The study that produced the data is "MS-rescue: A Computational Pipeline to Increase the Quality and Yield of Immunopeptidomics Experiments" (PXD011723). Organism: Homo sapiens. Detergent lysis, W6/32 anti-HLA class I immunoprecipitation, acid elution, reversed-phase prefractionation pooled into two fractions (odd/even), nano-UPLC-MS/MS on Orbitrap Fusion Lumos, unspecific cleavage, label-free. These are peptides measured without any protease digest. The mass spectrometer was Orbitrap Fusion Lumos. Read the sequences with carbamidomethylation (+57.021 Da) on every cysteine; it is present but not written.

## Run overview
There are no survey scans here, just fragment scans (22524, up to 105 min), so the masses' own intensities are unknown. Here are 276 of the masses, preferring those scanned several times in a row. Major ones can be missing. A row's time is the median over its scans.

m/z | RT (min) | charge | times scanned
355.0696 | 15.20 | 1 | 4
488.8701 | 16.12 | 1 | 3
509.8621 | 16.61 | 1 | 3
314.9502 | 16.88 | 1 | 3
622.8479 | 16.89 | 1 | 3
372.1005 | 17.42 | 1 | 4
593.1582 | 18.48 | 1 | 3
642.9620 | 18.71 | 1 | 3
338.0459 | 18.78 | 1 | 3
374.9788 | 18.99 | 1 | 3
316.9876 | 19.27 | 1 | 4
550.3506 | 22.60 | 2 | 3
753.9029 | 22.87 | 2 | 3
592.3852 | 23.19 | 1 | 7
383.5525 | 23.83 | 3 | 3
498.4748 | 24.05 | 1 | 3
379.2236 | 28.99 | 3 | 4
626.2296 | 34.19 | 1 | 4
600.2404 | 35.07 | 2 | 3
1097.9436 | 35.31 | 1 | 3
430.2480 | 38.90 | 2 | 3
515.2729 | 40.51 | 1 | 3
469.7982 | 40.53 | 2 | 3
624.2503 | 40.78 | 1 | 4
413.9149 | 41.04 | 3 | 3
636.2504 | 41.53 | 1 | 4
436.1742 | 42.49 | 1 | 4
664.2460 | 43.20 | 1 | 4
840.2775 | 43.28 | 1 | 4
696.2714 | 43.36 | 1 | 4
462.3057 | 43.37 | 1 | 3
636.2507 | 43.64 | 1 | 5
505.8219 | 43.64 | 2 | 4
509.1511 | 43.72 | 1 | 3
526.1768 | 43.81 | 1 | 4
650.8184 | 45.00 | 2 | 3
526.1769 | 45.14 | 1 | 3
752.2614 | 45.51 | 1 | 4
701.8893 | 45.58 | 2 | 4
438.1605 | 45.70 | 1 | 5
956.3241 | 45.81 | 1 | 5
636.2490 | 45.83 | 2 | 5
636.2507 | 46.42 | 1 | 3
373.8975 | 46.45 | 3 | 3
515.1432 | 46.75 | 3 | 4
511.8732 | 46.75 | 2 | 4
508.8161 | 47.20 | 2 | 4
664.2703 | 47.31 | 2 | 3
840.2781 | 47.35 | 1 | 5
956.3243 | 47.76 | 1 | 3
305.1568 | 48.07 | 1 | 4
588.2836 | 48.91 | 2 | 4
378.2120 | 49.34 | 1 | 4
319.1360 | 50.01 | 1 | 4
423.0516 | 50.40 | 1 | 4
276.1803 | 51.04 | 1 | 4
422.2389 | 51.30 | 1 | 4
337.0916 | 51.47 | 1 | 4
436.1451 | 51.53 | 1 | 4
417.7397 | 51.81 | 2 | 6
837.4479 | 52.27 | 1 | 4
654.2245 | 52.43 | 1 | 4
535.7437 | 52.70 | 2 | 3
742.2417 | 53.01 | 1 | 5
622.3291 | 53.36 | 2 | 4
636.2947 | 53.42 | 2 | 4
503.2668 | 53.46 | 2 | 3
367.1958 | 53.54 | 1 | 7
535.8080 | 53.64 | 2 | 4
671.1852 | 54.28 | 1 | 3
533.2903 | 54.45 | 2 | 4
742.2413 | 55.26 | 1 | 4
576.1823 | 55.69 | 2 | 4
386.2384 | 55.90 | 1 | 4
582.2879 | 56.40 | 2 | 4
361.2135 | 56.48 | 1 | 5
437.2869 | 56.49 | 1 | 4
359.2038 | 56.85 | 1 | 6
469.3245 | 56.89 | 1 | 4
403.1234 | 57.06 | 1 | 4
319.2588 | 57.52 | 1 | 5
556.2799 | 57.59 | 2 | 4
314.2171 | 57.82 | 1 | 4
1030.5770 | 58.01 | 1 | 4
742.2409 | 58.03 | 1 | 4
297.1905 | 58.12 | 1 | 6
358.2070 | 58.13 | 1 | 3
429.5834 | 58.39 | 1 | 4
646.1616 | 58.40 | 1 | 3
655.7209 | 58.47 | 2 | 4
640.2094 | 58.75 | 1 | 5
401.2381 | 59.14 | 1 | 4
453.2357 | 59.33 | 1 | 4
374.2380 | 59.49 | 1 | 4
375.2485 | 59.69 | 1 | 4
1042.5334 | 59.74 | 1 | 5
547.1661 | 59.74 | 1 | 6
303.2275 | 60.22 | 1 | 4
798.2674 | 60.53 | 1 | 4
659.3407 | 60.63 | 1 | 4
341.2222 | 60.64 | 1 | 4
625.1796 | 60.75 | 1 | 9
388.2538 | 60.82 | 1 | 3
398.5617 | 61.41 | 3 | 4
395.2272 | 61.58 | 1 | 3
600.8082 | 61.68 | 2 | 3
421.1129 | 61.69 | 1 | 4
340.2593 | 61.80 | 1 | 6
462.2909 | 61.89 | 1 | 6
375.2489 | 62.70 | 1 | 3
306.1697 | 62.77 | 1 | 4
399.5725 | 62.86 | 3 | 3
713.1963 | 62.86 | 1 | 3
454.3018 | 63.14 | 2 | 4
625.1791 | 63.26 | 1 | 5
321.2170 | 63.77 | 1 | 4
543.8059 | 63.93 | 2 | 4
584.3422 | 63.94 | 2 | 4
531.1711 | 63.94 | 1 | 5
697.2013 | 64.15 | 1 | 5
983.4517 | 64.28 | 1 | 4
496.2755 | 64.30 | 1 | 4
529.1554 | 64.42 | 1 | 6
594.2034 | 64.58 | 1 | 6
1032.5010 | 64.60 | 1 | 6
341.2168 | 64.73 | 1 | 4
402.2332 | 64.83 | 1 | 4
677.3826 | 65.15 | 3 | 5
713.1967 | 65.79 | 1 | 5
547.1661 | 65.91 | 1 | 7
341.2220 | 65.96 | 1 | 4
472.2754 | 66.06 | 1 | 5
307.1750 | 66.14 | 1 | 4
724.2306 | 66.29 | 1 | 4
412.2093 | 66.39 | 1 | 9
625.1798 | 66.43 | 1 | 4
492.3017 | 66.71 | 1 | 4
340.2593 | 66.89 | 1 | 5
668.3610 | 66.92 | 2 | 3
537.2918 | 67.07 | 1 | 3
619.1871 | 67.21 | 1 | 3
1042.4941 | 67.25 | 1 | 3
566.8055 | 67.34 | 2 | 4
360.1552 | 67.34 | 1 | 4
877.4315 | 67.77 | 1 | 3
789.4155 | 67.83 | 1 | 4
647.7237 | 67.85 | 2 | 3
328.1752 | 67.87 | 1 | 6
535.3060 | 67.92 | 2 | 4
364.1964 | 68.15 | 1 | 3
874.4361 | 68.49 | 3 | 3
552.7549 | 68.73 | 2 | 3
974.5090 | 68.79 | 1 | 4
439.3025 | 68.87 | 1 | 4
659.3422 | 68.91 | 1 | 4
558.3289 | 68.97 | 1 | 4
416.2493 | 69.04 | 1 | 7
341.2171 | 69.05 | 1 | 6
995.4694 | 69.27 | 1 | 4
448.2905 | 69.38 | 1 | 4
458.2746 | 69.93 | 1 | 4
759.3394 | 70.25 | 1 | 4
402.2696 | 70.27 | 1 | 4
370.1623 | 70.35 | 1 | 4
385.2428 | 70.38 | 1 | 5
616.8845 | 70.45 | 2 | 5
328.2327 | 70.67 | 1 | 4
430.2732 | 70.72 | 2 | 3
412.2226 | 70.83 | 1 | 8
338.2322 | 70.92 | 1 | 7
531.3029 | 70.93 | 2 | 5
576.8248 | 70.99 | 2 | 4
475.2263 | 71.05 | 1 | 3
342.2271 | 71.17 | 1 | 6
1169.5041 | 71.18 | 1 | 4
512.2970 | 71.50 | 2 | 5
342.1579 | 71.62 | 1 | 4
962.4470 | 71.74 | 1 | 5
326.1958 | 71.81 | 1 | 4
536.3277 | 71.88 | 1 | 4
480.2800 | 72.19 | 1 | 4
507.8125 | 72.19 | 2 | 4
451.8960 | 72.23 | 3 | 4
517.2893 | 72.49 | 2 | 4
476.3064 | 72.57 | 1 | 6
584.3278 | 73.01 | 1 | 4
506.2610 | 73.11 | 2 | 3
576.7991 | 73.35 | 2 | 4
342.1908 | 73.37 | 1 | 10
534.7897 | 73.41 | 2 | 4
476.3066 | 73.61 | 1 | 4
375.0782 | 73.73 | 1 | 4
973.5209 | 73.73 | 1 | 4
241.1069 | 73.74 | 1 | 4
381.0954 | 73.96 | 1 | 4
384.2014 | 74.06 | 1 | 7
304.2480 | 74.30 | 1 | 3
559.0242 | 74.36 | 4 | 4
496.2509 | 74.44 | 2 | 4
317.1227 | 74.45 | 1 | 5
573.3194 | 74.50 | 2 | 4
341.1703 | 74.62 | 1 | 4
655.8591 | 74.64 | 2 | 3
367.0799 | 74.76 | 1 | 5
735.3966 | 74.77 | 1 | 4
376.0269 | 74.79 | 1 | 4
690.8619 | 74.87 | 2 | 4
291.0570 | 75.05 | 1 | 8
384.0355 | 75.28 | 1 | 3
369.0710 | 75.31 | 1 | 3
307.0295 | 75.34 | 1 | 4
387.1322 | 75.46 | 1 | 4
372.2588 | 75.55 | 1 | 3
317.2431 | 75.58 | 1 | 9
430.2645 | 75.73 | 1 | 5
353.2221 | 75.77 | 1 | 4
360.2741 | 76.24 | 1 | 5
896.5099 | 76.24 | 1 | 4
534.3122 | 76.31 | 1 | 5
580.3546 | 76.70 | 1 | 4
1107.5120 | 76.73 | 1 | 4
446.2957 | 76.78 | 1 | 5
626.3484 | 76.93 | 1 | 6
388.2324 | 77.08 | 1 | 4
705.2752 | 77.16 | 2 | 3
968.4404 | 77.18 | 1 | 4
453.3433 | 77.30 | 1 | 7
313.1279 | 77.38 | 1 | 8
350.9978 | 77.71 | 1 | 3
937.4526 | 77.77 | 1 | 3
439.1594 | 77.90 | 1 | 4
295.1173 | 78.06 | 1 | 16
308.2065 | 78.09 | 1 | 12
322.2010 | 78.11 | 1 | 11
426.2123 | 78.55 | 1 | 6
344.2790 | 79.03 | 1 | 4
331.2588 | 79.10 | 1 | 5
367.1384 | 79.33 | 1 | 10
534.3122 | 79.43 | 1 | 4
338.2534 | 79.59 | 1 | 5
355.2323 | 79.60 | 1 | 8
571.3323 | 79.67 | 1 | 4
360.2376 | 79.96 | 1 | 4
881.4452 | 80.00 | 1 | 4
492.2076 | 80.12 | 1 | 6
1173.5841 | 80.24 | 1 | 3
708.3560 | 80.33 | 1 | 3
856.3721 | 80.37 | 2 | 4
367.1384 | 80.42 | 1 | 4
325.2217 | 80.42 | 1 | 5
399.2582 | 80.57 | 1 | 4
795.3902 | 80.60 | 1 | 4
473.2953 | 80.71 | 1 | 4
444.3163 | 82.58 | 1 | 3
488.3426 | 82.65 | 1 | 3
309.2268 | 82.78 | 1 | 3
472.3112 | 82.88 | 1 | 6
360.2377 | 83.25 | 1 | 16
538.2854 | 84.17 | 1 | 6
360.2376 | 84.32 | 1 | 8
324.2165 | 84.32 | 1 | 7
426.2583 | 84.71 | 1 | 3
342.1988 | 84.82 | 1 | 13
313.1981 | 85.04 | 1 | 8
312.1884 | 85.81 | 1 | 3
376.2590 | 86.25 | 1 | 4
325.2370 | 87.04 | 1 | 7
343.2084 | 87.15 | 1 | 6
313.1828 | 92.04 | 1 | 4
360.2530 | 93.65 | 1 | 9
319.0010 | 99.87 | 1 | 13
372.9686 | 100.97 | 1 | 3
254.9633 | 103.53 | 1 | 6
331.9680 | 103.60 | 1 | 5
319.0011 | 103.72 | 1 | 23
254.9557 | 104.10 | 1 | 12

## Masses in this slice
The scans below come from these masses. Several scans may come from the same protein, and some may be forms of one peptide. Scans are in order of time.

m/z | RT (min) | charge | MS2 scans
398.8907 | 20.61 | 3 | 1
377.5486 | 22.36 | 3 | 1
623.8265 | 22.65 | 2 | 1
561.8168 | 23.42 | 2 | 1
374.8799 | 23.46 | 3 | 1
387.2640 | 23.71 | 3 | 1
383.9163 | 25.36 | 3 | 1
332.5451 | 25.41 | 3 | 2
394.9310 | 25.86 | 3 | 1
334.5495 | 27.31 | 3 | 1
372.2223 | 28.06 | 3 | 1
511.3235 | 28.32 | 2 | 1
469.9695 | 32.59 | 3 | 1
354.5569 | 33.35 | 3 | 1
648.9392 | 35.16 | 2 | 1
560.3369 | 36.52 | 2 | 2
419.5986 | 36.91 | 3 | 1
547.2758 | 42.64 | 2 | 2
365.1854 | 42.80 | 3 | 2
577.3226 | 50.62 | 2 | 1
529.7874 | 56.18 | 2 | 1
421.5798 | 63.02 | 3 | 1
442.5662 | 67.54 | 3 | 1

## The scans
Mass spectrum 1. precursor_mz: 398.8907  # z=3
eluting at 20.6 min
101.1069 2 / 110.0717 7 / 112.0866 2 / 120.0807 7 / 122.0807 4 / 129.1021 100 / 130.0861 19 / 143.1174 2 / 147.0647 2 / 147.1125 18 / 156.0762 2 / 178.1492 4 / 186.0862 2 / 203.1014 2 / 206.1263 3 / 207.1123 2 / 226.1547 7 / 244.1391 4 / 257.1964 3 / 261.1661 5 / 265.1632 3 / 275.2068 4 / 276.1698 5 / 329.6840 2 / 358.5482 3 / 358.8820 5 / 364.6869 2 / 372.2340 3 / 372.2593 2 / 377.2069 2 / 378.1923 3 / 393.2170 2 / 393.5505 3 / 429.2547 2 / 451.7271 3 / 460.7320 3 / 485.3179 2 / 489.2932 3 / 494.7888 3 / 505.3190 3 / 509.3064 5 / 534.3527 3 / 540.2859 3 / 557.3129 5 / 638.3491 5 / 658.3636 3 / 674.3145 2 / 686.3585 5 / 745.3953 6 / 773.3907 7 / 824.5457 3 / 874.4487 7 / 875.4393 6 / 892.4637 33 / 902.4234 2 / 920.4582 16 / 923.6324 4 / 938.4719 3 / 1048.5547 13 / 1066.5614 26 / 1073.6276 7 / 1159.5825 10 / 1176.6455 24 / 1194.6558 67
Peptide call: RSKGQESFKK
ID confidence: 99%
Explained peaks:
| m/z | ion |
|---|---|
| 101.1069 | immonium K |
| 112.0866 | immonium R-NH3 |
| 120.0807 | immonium F |
| 129.1021 | y1-H2O |
| 130.0861 | y1-NH3 |
| 147.1125 | y1 |
| 206.1263 | b4-H2O++ |
| 244.1391 | b2 |
| 257.1964 | y2-H2O |
| 275.2068 | y2 |
| 372.2340 | b3 |
| 378.1923 | b7-H2O++ |
| 393.2170 | precursor-NH3+++ |
| 393.5505 | precursor-NH3+++ 13C |
| 429.2547 | b4 |
| 451.7271 | b8-H2O++ |
| 460.7320 | b8++ |
| 509.3064 | y4 |
| 540.2859 | b5-NH3 |
| 557.3129 | b5 |
| 638.3491 | y5 |
| 658.3636 | a6 |
| 686.3585 | b6 |
| 745.3953 | a7 |
| 773.3907 | b7 |
| 892.4637 | a8 |
| 920.4582 | b8 |
| 1048.5547 | b9 |
| 1194.6558 | precursor |

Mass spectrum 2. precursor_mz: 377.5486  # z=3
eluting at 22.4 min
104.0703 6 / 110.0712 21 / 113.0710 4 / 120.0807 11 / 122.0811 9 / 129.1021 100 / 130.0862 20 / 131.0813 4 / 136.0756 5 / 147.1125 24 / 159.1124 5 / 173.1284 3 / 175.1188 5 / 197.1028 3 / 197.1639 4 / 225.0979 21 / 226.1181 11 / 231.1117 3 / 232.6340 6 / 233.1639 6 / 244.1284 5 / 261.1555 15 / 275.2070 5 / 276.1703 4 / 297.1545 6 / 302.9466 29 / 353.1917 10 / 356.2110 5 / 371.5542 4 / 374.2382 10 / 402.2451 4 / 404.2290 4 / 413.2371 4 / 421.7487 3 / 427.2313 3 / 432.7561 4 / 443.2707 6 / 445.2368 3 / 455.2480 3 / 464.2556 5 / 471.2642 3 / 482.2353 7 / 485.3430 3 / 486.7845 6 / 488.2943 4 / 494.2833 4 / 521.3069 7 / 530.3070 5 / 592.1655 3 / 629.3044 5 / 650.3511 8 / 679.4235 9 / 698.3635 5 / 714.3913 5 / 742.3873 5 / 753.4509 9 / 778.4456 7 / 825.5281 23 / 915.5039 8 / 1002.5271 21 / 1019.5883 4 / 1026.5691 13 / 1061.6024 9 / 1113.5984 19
Peptide call: KSHKEFLNK
ID confidence: 99%
Explained peaks:
| m/z | ion |
|---|---|
| 110.0712 | immonium H |
| 120.0807 | immonium F |
| 129.1021 | y1-H2O |
| 130.0862 | y1-NH3 |
| 131.0813 | y2++ |
| 147.1125 | y1 |
| 232.6340 | b4-NH3++ |
| 244.1284 | y2-NH3 |
| 261.1555 | y2 |
| 297.1545 | b5-NH3++ |
| 353.1917 | b3 |
| 374.2382 | y3 |
| 427.2313 | b7-NH3++ |
| 482.2353 | int SHKE |
| 521.3069 | y4 |
| 650.3511 | y5 |
| 778.4456 | y6 |
| 915.5039 | y7 |
| 1002.5271 | y8 |

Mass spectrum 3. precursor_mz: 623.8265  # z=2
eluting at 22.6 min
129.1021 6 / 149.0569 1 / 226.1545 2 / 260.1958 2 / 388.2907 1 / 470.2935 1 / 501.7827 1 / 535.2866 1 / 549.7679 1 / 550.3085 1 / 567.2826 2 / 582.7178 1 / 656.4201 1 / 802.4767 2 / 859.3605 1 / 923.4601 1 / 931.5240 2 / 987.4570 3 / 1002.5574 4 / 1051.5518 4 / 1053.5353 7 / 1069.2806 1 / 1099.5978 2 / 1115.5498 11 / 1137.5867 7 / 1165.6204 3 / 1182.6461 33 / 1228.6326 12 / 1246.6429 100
Peptide call: M[+15.9949]PAEEREKKL
ID confidence: 99%
Explained peaks:
| m/z | ion |
|---|---|
| 260.1958 | y2 |
| 388.2907 | y3 |
| 501.7827 | y8++ |
| 549.7679 | b9-NH3++ |
| 550.3085 | y9++ |
| 802.4767 | y6 |
| 859.3605 | b7 |
| 923.4601 | b8-CH4SO |
| 931.5240 | y7 |
| 987.4570 | b8 |
| 1002.5574 | y8 |
| 1051.5518 | b9-CH4SO |
| 1115.5498 | b9 |
| 1246.6429 | precursor |

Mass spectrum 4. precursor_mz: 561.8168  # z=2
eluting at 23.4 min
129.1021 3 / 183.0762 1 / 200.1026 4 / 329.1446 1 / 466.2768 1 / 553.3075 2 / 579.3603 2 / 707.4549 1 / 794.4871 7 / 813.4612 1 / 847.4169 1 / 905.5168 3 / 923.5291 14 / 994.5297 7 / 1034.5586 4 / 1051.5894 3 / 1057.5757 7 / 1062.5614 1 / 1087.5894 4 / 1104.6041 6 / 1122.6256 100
Peptide call: AQESKIRYK
ID confidence: 99%
Explained peaks:
| m/z | ion |
|---|---|
| 129.1021 | y1-H2O |
| 183.0762 | b2-NH3 |
| 200.1026 | b2 |
| 329.1446 | b3 |
| 466.2768 | y3 |
| 553.3075 | precursor-NH3++ |
| 579.3603 | y4 |
| 707.4549 | y5 |
| 794.4871 | y6 |
| 813.4612 | b7 |
| 905.5168 | y7-H2O |
| 923.5291 | y7 |
| 1034.5586 | y8-NH3 |
| 1051.5894 | y8 |
| 1122.6256 | precursor |

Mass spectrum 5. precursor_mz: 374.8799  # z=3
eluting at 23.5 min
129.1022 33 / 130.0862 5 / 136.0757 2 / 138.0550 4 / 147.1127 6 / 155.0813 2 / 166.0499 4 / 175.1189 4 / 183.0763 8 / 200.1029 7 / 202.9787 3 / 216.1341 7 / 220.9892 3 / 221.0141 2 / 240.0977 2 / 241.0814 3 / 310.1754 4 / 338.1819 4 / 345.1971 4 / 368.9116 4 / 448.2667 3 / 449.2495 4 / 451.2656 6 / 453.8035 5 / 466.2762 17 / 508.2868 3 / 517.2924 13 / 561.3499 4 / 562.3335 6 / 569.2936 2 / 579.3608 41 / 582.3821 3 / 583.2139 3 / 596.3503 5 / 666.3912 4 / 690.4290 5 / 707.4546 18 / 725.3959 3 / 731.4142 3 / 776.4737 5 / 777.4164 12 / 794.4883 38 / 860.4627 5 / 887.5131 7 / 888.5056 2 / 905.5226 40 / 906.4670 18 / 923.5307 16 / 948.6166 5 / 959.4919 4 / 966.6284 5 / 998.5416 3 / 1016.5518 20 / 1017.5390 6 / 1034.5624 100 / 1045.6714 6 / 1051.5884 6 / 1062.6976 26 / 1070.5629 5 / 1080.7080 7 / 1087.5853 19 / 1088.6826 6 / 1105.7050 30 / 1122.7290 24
The same neutral mass as scan 4, in a different charge state and at about the same time. The peaks in common include that scan's b2, y3, y4, y5, y6, y7 and y8.
Peptide call: AQESKIRYK
ID confidence: 99%
Explained peaks:
| m/z | ion |
|---|---|
| 129.1022 | y1-H2O |
| 130.0862 | y1-NH3 |
| 136.0757 | immonium Y |
| 147.1127 | y1 |
| 183.0763 | b2-NH3 |
| 200.1029 | b2 |
| 216.1341 | int SK |
| 310.1754 | y2 |
| 448.2667 | y3-H2O |
| 449.2495 | y3-NH3 |
| 466.2762 | y3 |
| 517.2924 | y8-H2O++ |
| 561.3499 | y4-H2O |
| 562.3335 | y4-NH3 |
| 579.3608 | y4 |
| 690.4290 | y5-NH3 |
| 707.4546 | y5 |
| 776.4737 | y6-H2O |
| 794.4883 | y6 |
| 905.5226 | y7-H2O |
| 923.5307 | y7 |
| 959.4919 | b8-NH3 |
| 1034.5624 | y8-NH3 |
| 1051.5884 | y8 |

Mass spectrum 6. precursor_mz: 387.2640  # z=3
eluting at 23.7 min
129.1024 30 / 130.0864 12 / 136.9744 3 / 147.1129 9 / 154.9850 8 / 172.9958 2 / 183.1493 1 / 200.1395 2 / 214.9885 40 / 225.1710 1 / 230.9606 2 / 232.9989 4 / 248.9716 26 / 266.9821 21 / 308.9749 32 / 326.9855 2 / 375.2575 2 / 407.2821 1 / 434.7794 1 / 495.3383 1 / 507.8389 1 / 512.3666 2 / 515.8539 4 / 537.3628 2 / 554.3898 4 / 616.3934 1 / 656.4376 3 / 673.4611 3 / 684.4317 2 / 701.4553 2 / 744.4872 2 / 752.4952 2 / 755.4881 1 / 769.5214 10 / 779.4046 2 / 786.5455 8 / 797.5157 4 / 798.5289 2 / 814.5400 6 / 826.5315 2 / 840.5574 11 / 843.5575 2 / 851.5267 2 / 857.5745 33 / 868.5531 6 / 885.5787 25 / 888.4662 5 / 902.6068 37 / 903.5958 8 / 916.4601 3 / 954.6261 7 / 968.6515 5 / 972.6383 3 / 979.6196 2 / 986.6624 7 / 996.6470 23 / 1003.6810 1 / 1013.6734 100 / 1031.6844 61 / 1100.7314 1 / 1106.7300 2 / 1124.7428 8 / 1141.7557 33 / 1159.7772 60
Peptide call: RIKRFLAKK
ID confidence: 98%
Explained peaks:
| m/z | ion |
|---|---|
| 129.1024 | y1-H2O |
| 130.0864 | y1-NH3 |
| 147.1129 | y1 |
| 434.7794 | b7-NH3++ |
| 537.3628 | b4-NH3 |
| 554.3898 | b4 |
| 673.4611 | a5 |
| 684.4317 | b5-NH3 |
| 701.4553 | b5 |
| 786.5455 | a6 |
| 797.5157 | b6-NH3 |
| 814.5400 | b6 |
| 868.5531 | b7-NH3 |
| 885.5787 | b7 |
| 986.6624 | y8-NH3 |
| 996.6470 | b8-NH3 |
| 1003.6810 | y8 |
| 1013.6734 | b8 |
| 1159.7772 | precursor |

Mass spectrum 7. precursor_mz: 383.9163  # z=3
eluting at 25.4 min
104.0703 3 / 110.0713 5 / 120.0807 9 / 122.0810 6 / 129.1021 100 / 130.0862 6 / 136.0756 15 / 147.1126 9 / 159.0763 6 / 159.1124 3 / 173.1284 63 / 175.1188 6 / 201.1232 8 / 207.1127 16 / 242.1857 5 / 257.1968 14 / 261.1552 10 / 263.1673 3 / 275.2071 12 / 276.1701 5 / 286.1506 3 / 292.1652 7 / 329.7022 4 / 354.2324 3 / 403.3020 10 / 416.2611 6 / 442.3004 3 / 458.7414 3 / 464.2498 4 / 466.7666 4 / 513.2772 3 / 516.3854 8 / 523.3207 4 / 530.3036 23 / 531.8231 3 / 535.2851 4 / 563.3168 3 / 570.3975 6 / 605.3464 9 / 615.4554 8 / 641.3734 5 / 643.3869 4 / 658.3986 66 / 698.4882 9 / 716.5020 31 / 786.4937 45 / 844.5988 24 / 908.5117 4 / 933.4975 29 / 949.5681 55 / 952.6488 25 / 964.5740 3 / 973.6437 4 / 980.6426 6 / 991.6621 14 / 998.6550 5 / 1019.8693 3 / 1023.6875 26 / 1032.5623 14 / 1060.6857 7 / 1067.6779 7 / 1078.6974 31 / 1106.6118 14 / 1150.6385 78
Peptide call: ASFKTVIKKK
ID confidence: 99%
Explained peaks:
| m/z | ion |
|---|---|
| 120.0807 | immonium F |
| 129.1021 | y1-H2O |
| 130.0862 | y1-NH3 |
| 147.1126 | y1 |
| 159.0763 | b2 |
| 257.1968 | y2-H2O |
| 275.2071 | y2 |
| 403.3020 | y3 |
| 442.3004 | int KTVI |
| 464.2498 | int SFKT |
| 516.3854 | y4 |
| 535.2851 | b5 |
| 615.4554 | y5 |
| 698.4882 | y6-H2O |
| 716.5020 | y6 |
| 844.5988 | y7 |
| 991.6621 | y8 |
| 1060.6857 | y9-H2O |
| 1078.6974 | y9 |

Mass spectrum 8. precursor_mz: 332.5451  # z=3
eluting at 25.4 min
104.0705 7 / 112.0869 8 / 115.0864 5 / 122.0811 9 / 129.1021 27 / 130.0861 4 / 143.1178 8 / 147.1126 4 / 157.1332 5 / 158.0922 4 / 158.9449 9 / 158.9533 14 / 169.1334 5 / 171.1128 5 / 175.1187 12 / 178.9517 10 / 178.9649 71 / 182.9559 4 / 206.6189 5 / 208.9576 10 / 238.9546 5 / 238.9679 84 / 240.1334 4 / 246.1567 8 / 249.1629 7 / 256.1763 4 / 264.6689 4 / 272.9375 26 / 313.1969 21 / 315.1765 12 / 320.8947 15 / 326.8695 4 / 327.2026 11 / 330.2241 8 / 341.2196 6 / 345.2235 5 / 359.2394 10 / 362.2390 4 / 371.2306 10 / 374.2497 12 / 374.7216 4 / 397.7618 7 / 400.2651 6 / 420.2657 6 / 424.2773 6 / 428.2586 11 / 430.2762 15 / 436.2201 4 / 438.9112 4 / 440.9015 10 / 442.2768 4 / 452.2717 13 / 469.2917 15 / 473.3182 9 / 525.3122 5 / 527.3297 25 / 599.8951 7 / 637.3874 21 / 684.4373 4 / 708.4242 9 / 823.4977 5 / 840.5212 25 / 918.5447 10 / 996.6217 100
Peptide call: RVGRPAALR
ID confidence: 99%
Explained peaks:
| m/z | ion |
|---|---|
| 112.0869 | immonium R-NH3 |
| 158.0922 | y1-NH3 |
| 175.1187 | y1 |
| 256.1763 | b2 |
| 313.1969 | b3 |
| 326.8695 | precursor-NH3+++ |
| 359.2394 | y3 |
| 420.2657 | y8++ |
| 430.2762 | y4 |
| 452.2717 | b4-NH3 |
| 527.3297 | y5 |
| 637.3874 | b6 |
| 708.4242 | b7 |

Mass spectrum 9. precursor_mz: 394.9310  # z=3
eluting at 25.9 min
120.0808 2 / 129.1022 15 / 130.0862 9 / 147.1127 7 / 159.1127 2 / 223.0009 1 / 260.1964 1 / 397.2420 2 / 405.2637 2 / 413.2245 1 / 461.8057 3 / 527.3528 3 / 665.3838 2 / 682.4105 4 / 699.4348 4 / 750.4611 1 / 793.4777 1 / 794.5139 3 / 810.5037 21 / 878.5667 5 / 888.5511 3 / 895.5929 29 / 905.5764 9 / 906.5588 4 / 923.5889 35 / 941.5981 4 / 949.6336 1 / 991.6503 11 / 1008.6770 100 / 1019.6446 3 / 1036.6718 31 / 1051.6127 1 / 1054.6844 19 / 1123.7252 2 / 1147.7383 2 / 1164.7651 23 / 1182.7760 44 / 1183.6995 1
Peptide call: RQQIRKLIK
ID confidence: 99%
Explained peaks:
| m/z | ion |
|---|---|
| 129.1022 | y1-H2O |
| 130.0862 | y1-NH3 |
| 147.1127 | y1 |
| 260.1964 | y2 |
| 397.2420 | b6-NH3++ |
| 413.2245 | b3 |
| 665.3838 | b5-NH3 |
| 682.4105 | b5 |
| 793.4777 | b6-NH3 |
| 810.5037 | b6 |
| 895.5929 | a7 |
| 905.5764 | b7-H2O |
| 906.5588 | b7-NH3 |
| 923.5889 | b7 |
| 1008.6770 | a8 |
| 1019.6446 | b8-NH3 |
| 1036.6718 | b8 |
| 1182.7760 | precursor |

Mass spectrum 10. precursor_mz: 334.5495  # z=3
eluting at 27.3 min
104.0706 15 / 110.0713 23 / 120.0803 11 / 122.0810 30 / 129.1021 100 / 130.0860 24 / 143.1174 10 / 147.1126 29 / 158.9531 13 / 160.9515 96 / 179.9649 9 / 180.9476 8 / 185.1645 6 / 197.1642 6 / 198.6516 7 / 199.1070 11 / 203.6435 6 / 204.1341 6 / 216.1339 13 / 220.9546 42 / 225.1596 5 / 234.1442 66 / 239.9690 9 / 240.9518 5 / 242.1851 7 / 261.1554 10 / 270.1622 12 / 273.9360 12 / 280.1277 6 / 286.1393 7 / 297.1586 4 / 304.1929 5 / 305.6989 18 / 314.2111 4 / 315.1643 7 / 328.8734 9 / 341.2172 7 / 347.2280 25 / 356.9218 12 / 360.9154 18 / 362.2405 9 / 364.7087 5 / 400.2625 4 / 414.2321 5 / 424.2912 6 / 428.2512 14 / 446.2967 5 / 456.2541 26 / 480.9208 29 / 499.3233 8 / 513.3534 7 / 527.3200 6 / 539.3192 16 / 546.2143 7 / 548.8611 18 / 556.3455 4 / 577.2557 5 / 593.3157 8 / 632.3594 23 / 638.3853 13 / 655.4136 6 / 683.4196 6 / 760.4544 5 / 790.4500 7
Peptide call: KLKADVISK
ID confidence: 55%
Runners-up: KILSNVISK, 40%
More than one peptide fits the precursor and some of the fragments.
Explained peaks for the first candidate:
| m/z | ion |
|---|---|
| 129.1021 | y1-H2O |
| 130.0860 | y1-NH3 |
| 147.1126 | y1 |
| 216.1339 | y2-H2O |
| 225.1596 | b2-NH3 |
| 234.1442 | y2 |
| 242.1851 | b2 |
| 270.1622 | b5-NH3++ |
| 286.1393 | int ADV |
| 315.1643 | int KAD |
| 328.8734 | precursor-NH3+++ |
| 347.2280 | y3 |
| 414.2321 | int KADV |
| 424.2912 | b4-NH3 |
| 428.2512 | int LKAD |
| 446.2967 | y4 |
| 539.3192 | b5-NH3 |
| 556.3455 | b5 |
| 632.3594 | y6 |
| 638.3853 | b6-NH3 |
| 655.4136 | b6 |
| 760.4544 | y7 |

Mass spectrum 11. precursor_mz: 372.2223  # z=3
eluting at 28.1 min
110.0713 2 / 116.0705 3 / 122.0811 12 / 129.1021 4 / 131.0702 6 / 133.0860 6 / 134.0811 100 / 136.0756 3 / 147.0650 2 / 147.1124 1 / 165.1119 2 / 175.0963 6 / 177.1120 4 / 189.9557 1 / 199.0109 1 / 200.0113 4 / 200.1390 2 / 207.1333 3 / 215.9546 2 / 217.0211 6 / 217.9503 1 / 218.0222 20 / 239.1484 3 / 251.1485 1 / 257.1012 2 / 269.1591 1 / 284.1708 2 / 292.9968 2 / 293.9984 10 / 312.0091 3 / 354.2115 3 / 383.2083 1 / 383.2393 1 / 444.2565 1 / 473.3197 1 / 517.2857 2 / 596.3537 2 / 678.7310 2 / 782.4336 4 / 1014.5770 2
Peptide call: not identified

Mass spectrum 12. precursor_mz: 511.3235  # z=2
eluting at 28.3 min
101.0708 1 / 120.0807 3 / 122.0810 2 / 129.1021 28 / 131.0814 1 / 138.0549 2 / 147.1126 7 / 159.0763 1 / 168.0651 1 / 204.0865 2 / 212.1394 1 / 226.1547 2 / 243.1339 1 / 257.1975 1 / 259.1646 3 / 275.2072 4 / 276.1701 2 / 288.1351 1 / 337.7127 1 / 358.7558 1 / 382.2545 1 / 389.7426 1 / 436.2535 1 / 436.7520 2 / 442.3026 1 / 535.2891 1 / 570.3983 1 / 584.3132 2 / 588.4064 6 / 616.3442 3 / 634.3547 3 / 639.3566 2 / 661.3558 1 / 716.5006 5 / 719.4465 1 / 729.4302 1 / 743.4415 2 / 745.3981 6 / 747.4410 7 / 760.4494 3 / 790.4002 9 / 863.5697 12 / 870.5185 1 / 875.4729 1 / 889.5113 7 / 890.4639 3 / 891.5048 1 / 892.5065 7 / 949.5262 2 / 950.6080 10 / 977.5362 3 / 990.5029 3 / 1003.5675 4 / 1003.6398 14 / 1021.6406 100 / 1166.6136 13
Compared with scan 7, the neutral mass is about 128.09 Da lighter. Recurring here: scan 7's b2, b5, y1 and y2. Moved by the same mass: that scan's y6 to 588.4064 (y5 here), y7 to 716.5006 (y6 here), y8 to 863.5697 (y7 here), y9 to 950.6080 (y8 here).
Peptide call: ASFKTVIKK
ID confidence: 99%
Explained peaks:
| m/z | ion |
|---|---|
| 120.0807 | immonium F |
| 129.1021 | y1-H2O |
| 131.0814 | a2 |
| 147.1126 | y1 |
| 159.0763 | b2 |
| 257.1975 | y2-H2O |
| 275.2072 | y2 |
| 288.1351 | b3-H2O |
| 358.7558 | y6++ |
| 442.3026 | int KTVI |
| 535.2891 | b5 |
| 570.3983 | y5-H2O |
| 588.4064 | y5 |
| 616.3442 | b6-H2O |
| 634.3547 | b6 |
| 716.5006 | y6 |
| 719.4465 | a7 |
| 729.4302 | b7-H2O |
| 747.4410 | b7 |
| 863.5697 | y7 |
| 950.6080 | y8 |
| 1021.6406 | precursor |

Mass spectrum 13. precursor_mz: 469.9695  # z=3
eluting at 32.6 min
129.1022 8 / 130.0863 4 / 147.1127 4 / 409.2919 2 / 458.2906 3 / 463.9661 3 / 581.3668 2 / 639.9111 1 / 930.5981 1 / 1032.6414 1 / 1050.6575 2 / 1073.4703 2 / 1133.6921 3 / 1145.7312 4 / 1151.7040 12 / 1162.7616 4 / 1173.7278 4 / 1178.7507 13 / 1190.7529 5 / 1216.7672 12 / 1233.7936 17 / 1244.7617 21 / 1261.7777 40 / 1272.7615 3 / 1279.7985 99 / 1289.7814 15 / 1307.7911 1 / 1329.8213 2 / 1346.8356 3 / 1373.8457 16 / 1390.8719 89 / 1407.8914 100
Peptide call: KTFRIKRFLAK
ID confidence: 99%
Explained peaks:
| m/z | ion |
|---|---|
| 129.1022 | y1-H2O |
| 130.0863 | y1-NH3 |
| 147.1127 | y1 |
| 463.9661 | precursor-H2O+++ |
| 581.3668 | y9-NH3++ |
| 930.5981 | b7 |
| 1162.7616 | a9 |
| 1173.7278 | b9-NH3 |
| 1178.7507 | y9 |
| 1190.7529 | b9 |
| 1233.7936 | a10 |
| 1244.7617 | b10-NH3 |
| 1261.7777 | b10 |
| 1279.7985 | y10 |
| 1407.8914 | precursor |

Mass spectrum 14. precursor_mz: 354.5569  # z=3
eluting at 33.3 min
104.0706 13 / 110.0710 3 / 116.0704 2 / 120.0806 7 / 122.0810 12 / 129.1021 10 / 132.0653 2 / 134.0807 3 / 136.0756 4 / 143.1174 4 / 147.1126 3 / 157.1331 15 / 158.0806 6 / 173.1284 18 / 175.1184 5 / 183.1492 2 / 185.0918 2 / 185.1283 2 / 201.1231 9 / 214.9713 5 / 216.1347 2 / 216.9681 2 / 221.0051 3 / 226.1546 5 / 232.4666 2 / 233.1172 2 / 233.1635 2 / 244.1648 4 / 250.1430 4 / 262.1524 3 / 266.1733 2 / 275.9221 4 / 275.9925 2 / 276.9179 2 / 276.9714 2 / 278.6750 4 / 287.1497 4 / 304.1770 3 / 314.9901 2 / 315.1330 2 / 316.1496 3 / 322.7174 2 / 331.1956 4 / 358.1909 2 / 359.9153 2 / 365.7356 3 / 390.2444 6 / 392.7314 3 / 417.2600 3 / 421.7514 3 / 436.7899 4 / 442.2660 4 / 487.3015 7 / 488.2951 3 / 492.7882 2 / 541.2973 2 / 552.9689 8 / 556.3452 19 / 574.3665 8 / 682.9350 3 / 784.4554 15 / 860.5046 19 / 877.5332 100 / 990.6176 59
Peptide call: ALFRALKSR
ID confidence: 99%
Explained peaks:
| m/z | ion |
|---|---|
| 120.0806 | immonium F |
| 157.1331 | a2 |
| 175.1184 | y1 |
| 185.1283 | b2 |
| 216.1347 | int KS |
| 262.1524 | y2 |
| 304.1770 | int FR |
| 365.7356 | y6++ |
| 390.2444 | y3 |
| 417.2600 | int LFR |
| 487.3015 | y8-NH3++ |
| 488.2951 | b4 |
| 574.3665 | y5 |
| 860.5046 | y7-NH3 |
| 877.5332 | y7 |
| 990.6176 | y8 |

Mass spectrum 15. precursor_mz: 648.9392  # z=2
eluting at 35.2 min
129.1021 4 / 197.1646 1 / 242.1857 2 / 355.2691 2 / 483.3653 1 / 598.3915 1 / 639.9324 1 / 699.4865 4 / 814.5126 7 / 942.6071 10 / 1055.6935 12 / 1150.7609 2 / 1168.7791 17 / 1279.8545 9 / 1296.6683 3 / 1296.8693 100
Peptide call: KLIKDGLIIRK
ID confidence: 99%
Explained peaks:
| m/z | ion |
|---|---|
| 129.1021 | y1-H2O |
| 242.1857 | b2 |
| 355.2691 | b3 |
| 483.3653 | b4 |
| 598.3915 | b5 |
| 639.9324 | precursor-H2O++ |
| 699.4865 | y6 |
| 814.5126 | y7 |
| 942.6071 | y8 |
| 1055.6935 | y9 |
| 1150.7609 | b10 |
| 1168.7791 | y10 |
| 1296.8693 | precursor |

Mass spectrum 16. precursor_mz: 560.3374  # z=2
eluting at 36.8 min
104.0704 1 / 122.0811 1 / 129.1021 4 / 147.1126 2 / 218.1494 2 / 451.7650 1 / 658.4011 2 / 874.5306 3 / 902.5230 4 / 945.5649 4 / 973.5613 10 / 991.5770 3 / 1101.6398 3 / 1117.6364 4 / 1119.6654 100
Peptide call: RLKYPPFAK
ID confidence: 90%
Explained peaks:
| m/z | ion |
|---|---|
| 129.1021 | y1-H2O |
| 147.1126 | y1 |
| 218.1494 | y2 |
| 451.7650 | b7++ |
| 658.4011 | b5 |
| 874.5306 | a7 |
| 902.5230 | b7 |
| 945.5649 | a8 |
| 973.5613 | b8 |
| 1119.6654 | precursor |

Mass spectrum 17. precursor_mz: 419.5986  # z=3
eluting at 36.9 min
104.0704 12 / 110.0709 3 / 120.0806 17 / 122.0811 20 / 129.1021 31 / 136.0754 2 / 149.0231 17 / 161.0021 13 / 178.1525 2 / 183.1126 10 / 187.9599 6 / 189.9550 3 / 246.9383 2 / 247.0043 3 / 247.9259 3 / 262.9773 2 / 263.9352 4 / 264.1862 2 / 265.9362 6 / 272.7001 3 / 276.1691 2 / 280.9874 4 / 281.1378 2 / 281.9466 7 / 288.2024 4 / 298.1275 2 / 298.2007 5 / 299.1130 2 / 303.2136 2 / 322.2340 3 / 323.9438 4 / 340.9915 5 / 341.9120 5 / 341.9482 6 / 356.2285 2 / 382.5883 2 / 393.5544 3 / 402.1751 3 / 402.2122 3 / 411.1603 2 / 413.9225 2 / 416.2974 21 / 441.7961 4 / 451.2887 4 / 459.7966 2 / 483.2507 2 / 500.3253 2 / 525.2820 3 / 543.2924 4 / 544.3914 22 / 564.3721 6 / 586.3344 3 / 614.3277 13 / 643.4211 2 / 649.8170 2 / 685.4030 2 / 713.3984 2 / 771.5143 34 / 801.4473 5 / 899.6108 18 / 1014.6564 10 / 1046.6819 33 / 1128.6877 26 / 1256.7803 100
Peptide call: [-17.0265]-QVFKGAVKIRK
ID confidence: 99%
Explained peaks:
| m/z | ion |
|---|---|
| 120.0806 | immonium F |
| 129.1021 | y1-H2O |
| 183.1126 | a2 |
| 264.1862 | y4-NH3++ |
| 272.7001 | y4++ |
| 303.2136 | y2 |
| 322.2340 | y5++ |
| 356.2285 | int KGAV |
| 382.5883 | y10+++ |
| 413.9225 | precursor-NH3+++ |
| 416.2974 | y3 |
| 441.7961 | y8-NH3++ |
| 525.2820 | b5-H2O |
| 543.2924 | b5 |
| 544.3914 | y4 |
| 586.3344 | a6 |
| 614.3277 | b6 |
| 685.4030 | a7 |
| 713.3984 | b7 |
| 771.5143 | y7 |
| 899.6108 | y8 |
| 1046.6819 | y9 |
| 1256.7803 | precursor |

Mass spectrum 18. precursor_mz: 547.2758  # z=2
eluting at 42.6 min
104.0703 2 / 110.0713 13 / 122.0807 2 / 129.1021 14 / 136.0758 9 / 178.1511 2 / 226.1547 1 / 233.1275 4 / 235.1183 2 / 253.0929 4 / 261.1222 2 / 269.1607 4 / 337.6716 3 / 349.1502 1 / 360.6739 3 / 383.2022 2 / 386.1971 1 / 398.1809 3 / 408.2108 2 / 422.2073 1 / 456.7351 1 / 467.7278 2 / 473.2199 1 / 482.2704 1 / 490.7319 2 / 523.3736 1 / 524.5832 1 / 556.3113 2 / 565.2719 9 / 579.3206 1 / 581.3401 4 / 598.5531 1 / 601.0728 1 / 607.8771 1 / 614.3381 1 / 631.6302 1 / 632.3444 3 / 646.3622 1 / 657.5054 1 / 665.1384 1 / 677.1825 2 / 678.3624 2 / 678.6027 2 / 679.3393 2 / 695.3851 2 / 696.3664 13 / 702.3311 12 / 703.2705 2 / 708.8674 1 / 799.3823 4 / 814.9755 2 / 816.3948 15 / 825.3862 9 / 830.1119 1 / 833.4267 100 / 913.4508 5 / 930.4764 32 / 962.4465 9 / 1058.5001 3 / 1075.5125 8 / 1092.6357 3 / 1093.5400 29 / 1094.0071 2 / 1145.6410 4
Peptide call: YPHDVVNHL
ID confidence: 99%
Explained peaks:
| m/z | ion |
|---|---|
| 110.0713 | immonium H |
| 136.0758 | immonium Y |
| 233.1275 | a2 |
| 235.1183 | int PH |
| 253.0929 | int HD |
| 261.1222 | b2 |
| 269.1607 | y2 |
| 383.2022 | y3 |
| 398.1809 | b3 |
| 408.2108 | y7-H2O++ |
| 456.7351 | y8-H2O++ |
| 482.2704 | y4 |
| 581.3401 | y5 |
| 679.3393 | y6-NH3 |
| 696.3664 | y6 |
| 816.3948 | y7-NH3 |
| 825.3862 | b7 |
| 833.4267 | y7 |
| 913.4508 | y8-NH3 |
| 930.4764 | y8 |
| 962.4465 | b8 |
| 1093.5400 | precursor |

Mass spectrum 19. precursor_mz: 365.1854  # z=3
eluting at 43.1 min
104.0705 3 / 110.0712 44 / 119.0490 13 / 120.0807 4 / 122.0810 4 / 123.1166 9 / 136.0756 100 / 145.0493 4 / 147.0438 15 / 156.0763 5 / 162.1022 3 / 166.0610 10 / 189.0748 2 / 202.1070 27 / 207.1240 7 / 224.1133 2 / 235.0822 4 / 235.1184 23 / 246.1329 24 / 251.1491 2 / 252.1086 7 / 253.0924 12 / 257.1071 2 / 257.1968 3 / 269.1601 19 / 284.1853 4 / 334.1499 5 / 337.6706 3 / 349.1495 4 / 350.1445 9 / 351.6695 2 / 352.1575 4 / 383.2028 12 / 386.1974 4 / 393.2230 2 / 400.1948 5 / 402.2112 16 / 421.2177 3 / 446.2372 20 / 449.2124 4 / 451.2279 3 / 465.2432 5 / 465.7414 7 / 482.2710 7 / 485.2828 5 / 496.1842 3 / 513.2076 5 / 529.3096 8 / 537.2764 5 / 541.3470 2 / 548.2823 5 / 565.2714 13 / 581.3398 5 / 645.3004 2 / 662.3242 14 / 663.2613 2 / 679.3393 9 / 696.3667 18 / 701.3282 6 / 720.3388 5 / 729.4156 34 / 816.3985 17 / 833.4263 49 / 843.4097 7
Same neutral mass as scan 18, at another charge and at about the same time. The peaks in common include that scan's y2, y3, y4, y5, y6 and y7.
Peptide call: YPHDVVNHL
ID confidence: 99%
Explained peaks:
| m/z | ion |
|---|---|
| 110.0712 | immonium H |
| 136.0756 | immonium Y |
| 207.1240 | int PH-CO |
| 224.1133 | int NH-CO |
| 235.1184 | int PH |
| 251.1491 | y2-H2O |
| 252.1086 | int NH |
| 253.0924 | int HD |
| 257.1071 | b4++ |
| 269.1601 | y2 |
| 350.1445 | int PHD |
| 352.1575 | int HDV |
| 383.2028 | y3 |
| 449.2124 | int PHDV |
| 451.2279 | int HDVV |
| 465.2432 | y4-NH3 |
| 465.7414 | y8++ |
| 482.2710 | y4 |
| 513.2076 | b4 |
| 548.2823 | int PHDVV |
| 581.3398 | y5 |
| 662.3242 | int PHDVVN |
| 679.3393 | y6-NH3 |
| 696.3667 | y6 |
| 816.3985 | y7-NH3 |
| 833.4263 | y7 |

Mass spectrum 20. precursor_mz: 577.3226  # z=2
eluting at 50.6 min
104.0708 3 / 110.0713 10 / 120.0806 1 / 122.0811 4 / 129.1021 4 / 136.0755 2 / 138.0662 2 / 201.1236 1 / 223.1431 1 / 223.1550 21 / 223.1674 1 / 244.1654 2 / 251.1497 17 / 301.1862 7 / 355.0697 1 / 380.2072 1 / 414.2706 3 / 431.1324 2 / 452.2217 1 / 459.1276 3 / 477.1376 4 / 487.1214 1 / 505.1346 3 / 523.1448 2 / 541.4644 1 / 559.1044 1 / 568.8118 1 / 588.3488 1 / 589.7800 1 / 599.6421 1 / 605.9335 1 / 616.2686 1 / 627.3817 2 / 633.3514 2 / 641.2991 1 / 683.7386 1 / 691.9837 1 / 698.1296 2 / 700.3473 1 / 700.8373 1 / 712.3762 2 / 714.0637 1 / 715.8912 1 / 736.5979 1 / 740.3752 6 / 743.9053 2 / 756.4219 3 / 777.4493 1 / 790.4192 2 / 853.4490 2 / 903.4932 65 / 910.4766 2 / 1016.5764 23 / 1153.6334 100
Peptide call: HIFENVIGPK
ID confidence: 99%
Explained peaks:
| m/z | ion |
|---|---|
| 110.0713 | immonium H |
| 120.0806 | immonium F |
| 129.1021 | y1-H2O |
| 223.1550 | a2 |
| 244.1654 | y2 |
| 251.1497 | b2 |
| 301.1862 | y3 |
| 380.2072 | b3-H2O |
| 414.2706 | y4 |
| 568.8118 | precursor-NH3++ |
| 627.3817 | y6 |
| 641.2991 | b5 |
| 712.3762 | a6 |
| 740.3752 | b6 |
| 756.4219 | y7 |
| 853.4490 | b7 |
| 903.4932 | y8 |
| 910.4766 | b8 |
| 1016.5764 | y9 |
| 1153.6334 | precursor |

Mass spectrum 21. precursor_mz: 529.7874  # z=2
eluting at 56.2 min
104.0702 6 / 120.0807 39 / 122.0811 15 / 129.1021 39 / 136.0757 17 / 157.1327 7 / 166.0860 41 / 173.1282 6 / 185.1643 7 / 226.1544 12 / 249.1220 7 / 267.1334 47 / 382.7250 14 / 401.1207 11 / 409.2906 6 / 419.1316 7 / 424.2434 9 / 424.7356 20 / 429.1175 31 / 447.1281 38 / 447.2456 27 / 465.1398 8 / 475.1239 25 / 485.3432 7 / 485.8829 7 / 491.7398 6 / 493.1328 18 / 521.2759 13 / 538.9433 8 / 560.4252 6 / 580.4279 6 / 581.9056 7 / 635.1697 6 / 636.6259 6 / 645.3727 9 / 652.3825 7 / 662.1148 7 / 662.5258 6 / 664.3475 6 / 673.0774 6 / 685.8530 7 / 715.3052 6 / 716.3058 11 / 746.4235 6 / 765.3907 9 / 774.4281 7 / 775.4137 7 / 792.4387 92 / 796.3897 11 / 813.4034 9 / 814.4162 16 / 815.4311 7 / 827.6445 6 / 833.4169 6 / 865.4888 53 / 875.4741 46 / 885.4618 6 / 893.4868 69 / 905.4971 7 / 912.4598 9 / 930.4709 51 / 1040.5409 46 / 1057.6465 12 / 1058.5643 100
Peptide call: KPKFSGFTF
ID confidence: 99%
Explained peaks:
| m/z | ion |
|---|---|
| 120.0807 | immonium F |
| 166.0860 | y1 |
| 226.1544 | b2 |
| 249.1220 | y2-H2O |
| 267.1334 | y2 |
| 447.2456 | b8++ |
| 521.2759 | precursor-NH3++ |
| 645.3727 | b6 |
| 664.3475 | int PKFSGF |
| 774.4281 | b7-H2O |
| 775.4137 | b7-NH3 |
| 792.4387 | b7 |
| 833.4169 | y7 |
| 865.4888 | a8 |
| 875.4741 | b8-H2O |
| 893.4868 | b8 |
| 912.4598 | y8-H2O |
| 930.4709 | y8 |
| 1058.5643 | precursor |

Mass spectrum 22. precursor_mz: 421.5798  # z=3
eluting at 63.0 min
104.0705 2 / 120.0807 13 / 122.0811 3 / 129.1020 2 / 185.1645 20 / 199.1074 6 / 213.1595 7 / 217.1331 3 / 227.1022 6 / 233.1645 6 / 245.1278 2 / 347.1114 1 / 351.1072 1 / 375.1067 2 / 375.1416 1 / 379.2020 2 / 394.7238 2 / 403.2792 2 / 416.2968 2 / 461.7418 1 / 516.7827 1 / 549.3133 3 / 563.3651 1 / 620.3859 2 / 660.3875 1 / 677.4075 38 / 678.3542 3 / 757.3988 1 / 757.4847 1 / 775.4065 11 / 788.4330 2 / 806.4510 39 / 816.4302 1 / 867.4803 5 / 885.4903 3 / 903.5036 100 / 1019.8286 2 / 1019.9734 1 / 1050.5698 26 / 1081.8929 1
Peptide call: VLFPEGGFLRK
ID confidence: 99%
Explained peaks:
| m/z | ion |
|---|---|
| 120.0807 | immonium F |
| 129.1020 | y1-H2O |
| 185.1645 | a2 |
| 199.1074 | int PE-CO |
| 213.1595 | b2 |
| 217.1331 | int FP-CO |
| 227.1022 | int PE |
| 245.1278 | int FP |
| 394.7238 | y7-H2O++ |
| 416.2968 | y3 |
| 516.7827 | y9-H2O++ |
| 563.3651 | y4 |
| 620.3859 | y5 |
| 660.3875 | y6-NH3 |
| 677.4075 | y6 |
| 788.4330 | y7-H2O |
| 806.4510 | y7 |
| 885.4903 | y8-H2O |
| 903.5036 | y8 |
| 1050.5698 | y9 |

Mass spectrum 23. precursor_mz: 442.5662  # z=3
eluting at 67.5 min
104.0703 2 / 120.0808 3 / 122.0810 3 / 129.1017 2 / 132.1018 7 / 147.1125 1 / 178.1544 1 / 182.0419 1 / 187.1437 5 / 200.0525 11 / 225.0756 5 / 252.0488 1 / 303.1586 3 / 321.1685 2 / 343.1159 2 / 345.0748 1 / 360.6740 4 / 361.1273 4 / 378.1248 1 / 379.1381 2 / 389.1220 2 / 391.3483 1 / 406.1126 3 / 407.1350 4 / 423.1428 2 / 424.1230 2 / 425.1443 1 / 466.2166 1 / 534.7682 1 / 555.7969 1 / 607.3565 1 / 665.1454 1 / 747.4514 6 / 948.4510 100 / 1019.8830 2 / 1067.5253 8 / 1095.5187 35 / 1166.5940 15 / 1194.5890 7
Peptide call: RYREDLDFVL
ID confidence: 98%
Explained peaks:
| m/z | ion |
|---|---|
| 120.0808 | immonium F |
| 132.1018 | y1 |
| 303.1586 | b4++ |
| 360.6740 | b5++ |
| 466.2166 | b7-NH3++ |
| 948.4510 | b7 |
| 1067.5253 | a8 |
| 1095.5187 | b8 |
| 1166.5940 | a9 |
| 1194.5890 | b9 |

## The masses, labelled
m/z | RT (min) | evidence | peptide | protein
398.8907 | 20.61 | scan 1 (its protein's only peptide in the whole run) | RSKGQESFKK | NPM1 (rests on one peptide)
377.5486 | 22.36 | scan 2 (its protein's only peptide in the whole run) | KSHKEFLNK | TRAPPC11 (rests on one peptide)
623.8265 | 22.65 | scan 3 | M[+15.9949]PAEEREKKL | RBBP8
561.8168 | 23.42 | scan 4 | AQESKIRYK | ESYT2
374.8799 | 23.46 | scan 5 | AQESKIRYK | ESYT2
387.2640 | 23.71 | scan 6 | RIKRFLAKK | RPL39
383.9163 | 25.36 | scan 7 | ASFKTVIKKK | CCDC15
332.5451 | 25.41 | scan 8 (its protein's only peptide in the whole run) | RVGRPAALR | RAMP2 (rests on one peptide)
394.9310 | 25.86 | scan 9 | RQQIRKLIK | RPL19
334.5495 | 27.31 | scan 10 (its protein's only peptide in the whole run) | KLKADVISK (uncertain) | GEN1, if the peptide is right (rests on one peptide)
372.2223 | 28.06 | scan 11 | not assigned | -
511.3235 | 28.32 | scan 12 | ASFKTVIKK | CCDC15
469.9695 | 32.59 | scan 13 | KTFRIKRFLAK | RPL39
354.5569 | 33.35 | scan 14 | ALFRALKSR | NOP58
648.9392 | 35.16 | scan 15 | KLIKDGLIIRK | RPL19
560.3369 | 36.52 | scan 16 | RLKYPPFAK | ERI1
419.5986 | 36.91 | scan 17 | [-17.0265]-QVFKGAVKIRK | FDFT1
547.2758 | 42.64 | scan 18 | YPHDVVNHL | SPACA9
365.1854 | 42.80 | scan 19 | YPHDVVNHL | SPACA9
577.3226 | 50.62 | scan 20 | HIFENVIGPK | ABCC1
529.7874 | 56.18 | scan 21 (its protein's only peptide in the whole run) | KPKFSGFTF | BLM (rests on one peptide)
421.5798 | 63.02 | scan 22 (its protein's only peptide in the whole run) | VLFPEGGFLRK | LPGAT1 (rests on one peptide)
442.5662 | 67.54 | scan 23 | RYREDLDFVL | ABCC1

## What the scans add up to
- Scans 6 and 13: 2 peptides of Large ribosomal subunit protein eL39 (RPL39, P62891). These scans cover residues 5-16 of its 51 residues.
- Scans 7 and 12: 2 peptides of Coiled-coil domain-containing protein 15 (CCDC15, Q0P6D6). These scans cover residues 185-194 of its 951 residues.
- Scans 9 and 15: 2 peptides of Large ribosomal subunit protein eL19 (RPL19, P84098). These scans cover residues 38-53 of its 196 residues.
- Scans 20 and 23: 2 peptides of Multidrug resistance-associated protein 1 (ABCC1, P33527). These scans cover residues 805-814 and 1301-1310 of its 1531 residues.